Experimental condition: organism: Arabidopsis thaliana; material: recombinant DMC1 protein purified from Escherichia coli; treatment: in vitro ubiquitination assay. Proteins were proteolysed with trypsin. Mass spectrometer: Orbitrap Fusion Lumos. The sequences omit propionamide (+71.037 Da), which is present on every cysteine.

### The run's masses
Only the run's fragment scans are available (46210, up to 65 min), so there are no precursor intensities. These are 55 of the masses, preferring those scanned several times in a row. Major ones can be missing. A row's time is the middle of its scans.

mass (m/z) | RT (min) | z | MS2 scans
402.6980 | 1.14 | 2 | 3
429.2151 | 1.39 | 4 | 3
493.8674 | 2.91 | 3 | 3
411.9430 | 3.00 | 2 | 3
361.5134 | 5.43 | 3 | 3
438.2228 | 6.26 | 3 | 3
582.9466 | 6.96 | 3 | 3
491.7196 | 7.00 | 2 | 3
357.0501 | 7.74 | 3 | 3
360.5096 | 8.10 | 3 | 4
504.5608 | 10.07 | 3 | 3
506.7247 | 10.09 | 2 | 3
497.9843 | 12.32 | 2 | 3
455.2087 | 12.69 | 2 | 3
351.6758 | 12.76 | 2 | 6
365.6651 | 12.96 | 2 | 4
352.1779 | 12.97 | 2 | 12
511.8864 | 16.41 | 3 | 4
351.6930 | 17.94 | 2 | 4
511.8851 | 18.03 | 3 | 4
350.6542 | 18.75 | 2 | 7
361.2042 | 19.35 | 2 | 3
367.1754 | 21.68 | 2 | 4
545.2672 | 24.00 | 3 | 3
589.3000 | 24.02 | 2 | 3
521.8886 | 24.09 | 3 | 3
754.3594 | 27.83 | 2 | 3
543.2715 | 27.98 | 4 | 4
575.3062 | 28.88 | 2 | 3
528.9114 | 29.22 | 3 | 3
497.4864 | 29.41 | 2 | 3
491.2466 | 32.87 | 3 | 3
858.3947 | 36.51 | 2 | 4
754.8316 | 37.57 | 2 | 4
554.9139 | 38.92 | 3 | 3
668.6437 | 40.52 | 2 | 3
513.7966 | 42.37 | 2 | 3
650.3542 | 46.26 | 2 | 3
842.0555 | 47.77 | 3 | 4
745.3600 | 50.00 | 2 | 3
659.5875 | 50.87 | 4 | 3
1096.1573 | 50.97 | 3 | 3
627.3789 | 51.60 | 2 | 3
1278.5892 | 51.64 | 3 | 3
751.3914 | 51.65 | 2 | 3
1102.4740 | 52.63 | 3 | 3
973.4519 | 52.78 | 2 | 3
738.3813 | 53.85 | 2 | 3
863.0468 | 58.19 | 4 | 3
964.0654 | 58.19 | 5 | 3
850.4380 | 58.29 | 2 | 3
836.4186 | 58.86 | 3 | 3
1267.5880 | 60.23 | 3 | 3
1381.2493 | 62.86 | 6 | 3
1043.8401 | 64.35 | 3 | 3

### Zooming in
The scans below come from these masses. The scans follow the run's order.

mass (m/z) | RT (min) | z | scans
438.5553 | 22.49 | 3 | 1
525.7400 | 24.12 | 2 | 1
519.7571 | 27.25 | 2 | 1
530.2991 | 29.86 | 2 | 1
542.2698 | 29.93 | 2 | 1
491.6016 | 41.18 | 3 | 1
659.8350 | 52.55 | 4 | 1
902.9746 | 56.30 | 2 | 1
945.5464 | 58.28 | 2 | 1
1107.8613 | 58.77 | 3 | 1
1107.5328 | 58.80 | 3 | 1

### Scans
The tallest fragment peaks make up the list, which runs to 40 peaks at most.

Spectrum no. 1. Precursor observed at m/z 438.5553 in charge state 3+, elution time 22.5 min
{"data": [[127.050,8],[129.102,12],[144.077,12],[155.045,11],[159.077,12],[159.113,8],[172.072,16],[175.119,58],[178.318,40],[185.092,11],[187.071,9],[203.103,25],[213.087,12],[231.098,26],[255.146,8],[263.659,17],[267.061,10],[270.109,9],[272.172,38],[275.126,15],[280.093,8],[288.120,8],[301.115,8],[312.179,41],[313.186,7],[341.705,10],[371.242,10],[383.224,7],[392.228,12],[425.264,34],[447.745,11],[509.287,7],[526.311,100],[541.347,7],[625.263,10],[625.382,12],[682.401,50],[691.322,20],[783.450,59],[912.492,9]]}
Assignments: 175.119 is y1+ +R; 312.179 is y2+ +H; 425.264 is y3+ +L; 526.311 is y4+ +T; 263.659 is y4++; 625.382 is y5+ +V; 682.401 is y6+ +G; 341.705 is y6++; 783.450 is y7+ +T; 392.228 is y7++; 912.492 is y8+ +E; 172.072 is b2+ +NG; 301.115 is b3+ +E; 509.287 is y4-NH3+; 255.146 is y4-NH3++; 383.224 is y7-H2O++; 447.745 is y8-H2O++; 155.045 is b2-NH3+; 144.077 is a2+; 159.077 is internal-TG; 187.071 is internal-GE; 203.103 is internal-ET-CO; 213.087 is internal-ET-H2O; 231.098 is internal-ET; 270.109 is internal-GET-H2O; 288.120 is internal-GET
Proposed sequence: NGETETGVTLHR
Confidence: 0.99

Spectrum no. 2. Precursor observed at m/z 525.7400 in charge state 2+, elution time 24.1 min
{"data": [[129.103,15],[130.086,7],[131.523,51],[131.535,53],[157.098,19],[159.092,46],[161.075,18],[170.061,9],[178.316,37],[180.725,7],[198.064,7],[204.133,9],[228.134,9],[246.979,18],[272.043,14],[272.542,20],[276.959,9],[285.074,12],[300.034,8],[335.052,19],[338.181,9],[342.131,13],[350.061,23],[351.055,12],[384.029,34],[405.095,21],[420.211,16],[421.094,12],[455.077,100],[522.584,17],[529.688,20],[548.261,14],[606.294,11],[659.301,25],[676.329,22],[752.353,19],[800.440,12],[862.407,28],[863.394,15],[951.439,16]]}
Assignments: 204.133 is y2+ +GK; 420.211 is y4+ +SE; 548.261 is y5+ +Q; 676.329 is y6+ +Q; 862.407 is y7+ +W; 129.103 is y1-H2O+; 130.086 is y1-NH3+; 659.301 is y6-NH3+; 161.075 is a2+; 159.092 is imm. W
Proposed sequence: GMWQQSEGK
Confidence: 0.99

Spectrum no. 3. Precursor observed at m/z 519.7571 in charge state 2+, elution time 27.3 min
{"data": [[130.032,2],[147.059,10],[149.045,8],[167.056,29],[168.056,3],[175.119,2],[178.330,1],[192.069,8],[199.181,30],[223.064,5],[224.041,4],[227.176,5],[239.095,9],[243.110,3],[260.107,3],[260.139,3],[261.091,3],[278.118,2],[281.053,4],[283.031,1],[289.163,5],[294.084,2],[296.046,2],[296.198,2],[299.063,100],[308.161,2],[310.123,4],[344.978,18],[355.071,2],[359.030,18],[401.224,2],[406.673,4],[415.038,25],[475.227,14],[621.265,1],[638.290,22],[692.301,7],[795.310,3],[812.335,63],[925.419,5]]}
Assignments: 175.119 is y1+ +R; 289.163 is y2+ +N; 475.227 is y4+ +GE; 638.290 is y5+ +Y; 812.335 is y6+ +C; 406.673 is y6++; 925.419 is y7+ +I; 227.176 is b2+ +LI; 401.224 is b3+ +C; 621.265 is y5-NH3+; 795.310 is y6-NH3+; 199.181 is a2+
Proposed sequence: LICYGENR
Confidence: 0.99

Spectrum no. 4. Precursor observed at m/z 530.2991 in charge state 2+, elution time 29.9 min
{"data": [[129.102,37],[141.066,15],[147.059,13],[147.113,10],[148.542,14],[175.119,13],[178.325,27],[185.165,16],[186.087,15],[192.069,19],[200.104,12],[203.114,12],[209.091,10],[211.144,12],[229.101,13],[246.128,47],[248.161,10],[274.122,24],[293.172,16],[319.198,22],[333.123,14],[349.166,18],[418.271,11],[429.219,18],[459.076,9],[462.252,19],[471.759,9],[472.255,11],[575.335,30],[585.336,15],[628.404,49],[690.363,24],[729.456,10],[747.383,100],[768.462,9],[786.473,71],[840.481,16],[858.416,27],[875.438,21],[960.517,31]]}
Assignments: 147.113 is y1+ +K; 248.161 is y2+ +T; 319.198 is y3+ +A; 418.271 is y4+ +V; 628.404 is y6+ +PI; 729.456 is y7+ +T; 786.473 is y8+ +G; 960.517 is y9+ +C; 274.122 is b2+ +VC; 129.102 is y1-H2O+; 768.462 is y8-H2O+; 471.759 is y9-H2O++; 472.255 is y9-NH3++; 246.128 is a2+; 333.123 is internal-CGT
Proposed sequence: VCGTPIVATK
Confidence: 0.99
Probable second peptide in the scan: GGAQGDLLCR, charge 2, m/z 530.76; its peaks: 175.119 is y1+; 186.087 is b3+; 349.166 is y2+; 462.252 is y3+; 575.335 is y4+; 690.363 is y5+; 747.383 is y6+; 875.438 is y7+

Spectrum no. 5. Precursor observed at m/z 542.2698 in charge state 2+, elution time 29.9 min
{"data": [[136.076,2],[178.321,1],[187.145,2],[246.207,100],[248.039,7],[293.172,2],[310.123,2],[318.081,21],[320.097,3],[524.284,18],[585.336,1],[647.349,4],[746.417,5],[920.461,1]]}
Assignments: 647.349 is y6+; 746.417 is y7+ +V; 920.461 is y8+ +C; 310.123 is a2+; 136.076 is imm. Y
Proposed sequence: YCVNSASLR
Confidence: 0.90

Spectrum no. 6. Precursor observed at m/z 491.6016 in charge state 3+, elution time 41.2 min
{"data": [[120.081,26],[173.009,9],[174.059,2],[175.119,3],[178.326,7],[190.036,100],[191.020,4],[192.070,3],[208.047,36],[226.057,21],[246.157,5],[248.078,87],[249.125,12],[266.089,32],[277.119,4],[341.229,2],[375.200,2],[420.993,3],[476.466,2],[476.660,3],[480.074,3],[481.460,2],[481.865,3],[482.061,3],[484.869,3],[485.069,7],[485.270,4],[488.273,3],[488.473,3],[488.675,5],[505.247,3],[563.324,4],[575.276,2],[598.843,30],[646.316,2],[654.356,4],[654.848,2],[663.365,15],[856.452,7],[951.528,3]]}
Assignments: 175.119 is y1+ +R; 246.157 is y2+ +A; 375.200 is y3+ +E; 575.276 is y5+ +AE; 646.316 is y6+ +A; 856.452 is y8+ +PL; 563.324 is y10++ +LR; 598.843 is y11++ +A; 663.365 is y12++ +E; 277.119 is b2+ +FE; 654.356 is y12-H2O++; 654.848 is y12-NH3++; 249.125 is a2+; 341.229 is internal-ALR; 120.081 is imm. F
Proposed sequence: FEALRPLAAEEAR
Confidence: 0.99

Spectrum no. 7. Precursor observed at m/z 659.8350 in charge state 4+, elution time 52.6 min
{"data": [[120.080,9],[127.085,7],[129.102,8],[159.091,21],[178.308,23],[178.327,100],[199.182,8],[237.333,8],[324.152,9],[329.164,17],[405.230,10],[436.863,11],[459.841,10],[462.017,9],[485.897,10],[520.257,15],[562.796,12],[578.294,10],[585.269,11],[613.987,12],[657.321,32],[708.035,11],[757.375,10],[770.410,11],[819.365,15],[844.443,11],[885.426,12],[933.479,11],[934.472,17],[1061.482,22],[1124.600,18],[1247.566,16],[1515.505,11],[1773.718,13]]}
Assignments: 405.230 is y3+ +MVR; 520.257 is y4+ +N[Deamidated]; 657.321 is y5+ +H; 329.164 is y5++; 770.410 is y6+ +L; 1124.600 is y10+; 562.796 is y10++; 585.269 is b5+; 819.365 is b7+ +SF; 1061.482 is b9+ +LE; 1247.566 is b10+ +W; 844.443 is y14-NH3++; 120.080 is imm. F; 159.091 is imm. W
Proposed sequence: RTPDDSFLEWHKPASVLHN[Deamidated]MVR
Confidence: 0.90

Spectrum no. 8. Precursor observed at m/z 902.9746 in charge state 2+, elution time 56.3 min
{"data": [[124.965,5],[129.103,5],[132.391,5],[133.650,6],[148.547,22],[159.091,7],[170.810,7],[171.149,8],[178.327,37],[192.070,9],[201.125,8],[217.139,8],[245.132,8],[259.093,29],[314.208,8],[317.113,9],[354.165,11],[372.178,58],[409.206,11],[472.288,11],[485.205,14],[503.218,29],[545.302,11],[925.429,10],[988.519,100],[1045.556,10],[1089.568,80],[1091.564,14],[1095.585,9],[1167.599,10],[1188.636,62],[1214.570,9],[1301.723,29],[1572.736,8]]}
Assignments: 472.288 is y4+; 988.519 is y9+; 1089.568 is y10+ +T; 1188.636 is y11+ +V; 1301.723 is y12+ +I; 259.093 is b2+ +EE; 372.178 is b3+ +L; 503.218 is b4+ +M; 354.165 is b3-H2O+; 485.205 is b4-H2O+; 201.125 is internal-VT; 217.139 is internal-LM-CO; 245.132 is internal-LM; 314.208 is internal-IVT
Proposed sequence: EELMIVTPQGYAPVTR via the M+1 peak
Confidence: 0.90

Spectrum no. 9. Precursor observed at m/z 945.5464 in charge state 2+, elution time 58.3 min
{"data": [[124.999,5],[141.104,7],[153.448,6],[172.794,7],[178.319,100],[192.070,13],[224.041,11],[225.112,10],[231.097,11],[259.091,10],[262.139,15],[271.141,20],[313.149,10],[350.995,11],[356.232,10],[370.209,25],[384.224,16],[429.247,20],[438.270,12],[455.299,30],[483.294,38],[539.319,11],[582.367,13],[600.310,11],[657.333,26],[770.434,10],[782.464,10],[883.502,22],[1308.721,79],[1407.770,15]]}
Assignments: 429.247 is y5+; 600.310 is y7+ +GN; 657.333 is y8+ +G; 883.502 is y10+ +LI; 1308.721 is y15+; 384.224 is b5+; 483.294 is b6+ +V; 582.367 is b7+ +V; 356.232 is a5+; 455.299 is a6+; 271.141 is internal-GGGV; 313.149 is internal-PGSA; 539.319 is internal-PGSAIL
Proposed sequence: VLGGGVVPGSAILIGGNPGAGK
Confidence: 0.90

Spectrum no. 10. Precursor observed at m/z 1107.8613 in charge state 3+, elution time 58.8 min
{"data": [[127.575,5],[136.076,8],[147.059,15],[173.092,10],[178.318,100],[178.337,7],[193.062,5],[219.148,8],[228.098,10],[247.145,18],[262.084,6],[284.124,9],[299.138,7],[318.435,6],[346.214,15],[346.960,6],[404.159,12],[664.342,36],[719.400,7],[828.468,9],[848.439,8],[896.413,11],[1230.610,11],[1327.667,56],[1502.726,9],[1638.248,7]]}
Assignments: 719.400 is y7+; 848.439 is y8+ +E; 1230.610 is y12+; 1327.667 is y13+ +P; 664.342 is y13++; 247.145 is b2+ +VF; 346.214 is b3+ +V; 828.468 is b8+; 219.148 is a2+; 173.092 is internal-AT; 284.124 is internal-PN[Deamidated]A; 136.076 is imm. Y
Proposed sequence: VFVINPGTPN[Deamidated]AECGVSYCPPDAVEATDTALK
Confidence: 0.50
Next best: VFVIN[Deamidated]PGTPNAECGVSYCPPDAVEATDTALK - 0.10

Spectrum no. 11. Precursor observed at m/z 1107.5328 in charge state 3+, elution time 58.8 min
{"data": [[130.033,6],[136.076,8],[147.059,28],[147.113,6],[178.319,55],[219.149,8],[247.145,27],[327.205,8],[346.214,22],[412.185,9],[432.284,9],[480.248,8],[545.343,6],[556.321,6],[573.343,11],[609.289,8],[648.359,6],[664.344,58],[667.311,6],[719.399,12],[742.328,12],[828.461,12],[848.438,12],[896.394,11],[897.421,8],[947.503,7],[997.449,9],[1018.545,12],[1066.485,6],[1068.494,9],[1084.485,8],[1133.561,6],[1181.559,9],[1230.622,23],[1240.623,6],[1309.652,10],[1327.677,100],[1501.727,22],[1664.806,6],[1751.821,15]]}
Assignments: 147.113 is y1+ +K; 432.284 is y4+ +TAL; 648.359 is y6+ +TD; 719.399 is y7+ +A; 848.438 is y8+ +E; 947.503 is y9+ +V; 1018.545 is y10+ +A; 1133.561 is y11+ +D; 1230.622 is y12+ +P; 1327.677 is y13+ +P; 664.344 is y13++; 1501.727 is y14+ +C; 1664.806 is y15+ +Y; 1751.821 is y16+ +S; 247.145 is b2+ +VF; 346.214 is b3+ +V; 573.343 is b5+ +IN; 828.461 is b8+ +PGT; 556.321 is b5-NH3+; 219.149 is a2+; 545.343 is a5+; 327.205 is internal-VIN; 412.185 is internal-PNAE; 480.248 is internal-PPDAV; 609.289 is internal-PPDAVE; 136.076 is imm. Y
Proposed sequence: VFVINPGTPNAECGVSYCPPDAVEATDTALK
Confidence: 0.99

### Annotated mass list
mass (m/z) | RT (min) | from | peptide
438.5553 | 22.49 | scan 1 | NGETETGVTLHR
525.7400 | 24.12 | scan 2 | GMWQQSEGK
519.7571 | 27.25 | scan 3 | LICYGENR
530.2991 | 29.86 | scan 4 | VCGTPIVATK
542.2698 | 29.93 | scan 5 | YCVNSASLR
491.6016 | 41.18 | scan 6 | FEALRPLAAEEAR
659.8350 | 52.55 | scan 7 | RTPDDSFLEWHKPASVLHN[Deamidated]MVR
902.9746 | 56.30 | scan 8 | EELMIVTPQGYAPVTR via the M+1 peak
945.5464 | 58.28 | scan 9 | VLGGGVVPGSAILIGGNPGAGK
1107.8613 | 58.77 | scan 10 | VFVINPGTPN[Deamidated]AECGVSYCPPDAVEATDTALK (only a guess)
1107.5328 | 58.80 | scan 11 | VFVINPGTPNAECGVSYCPPDAVEATDTALK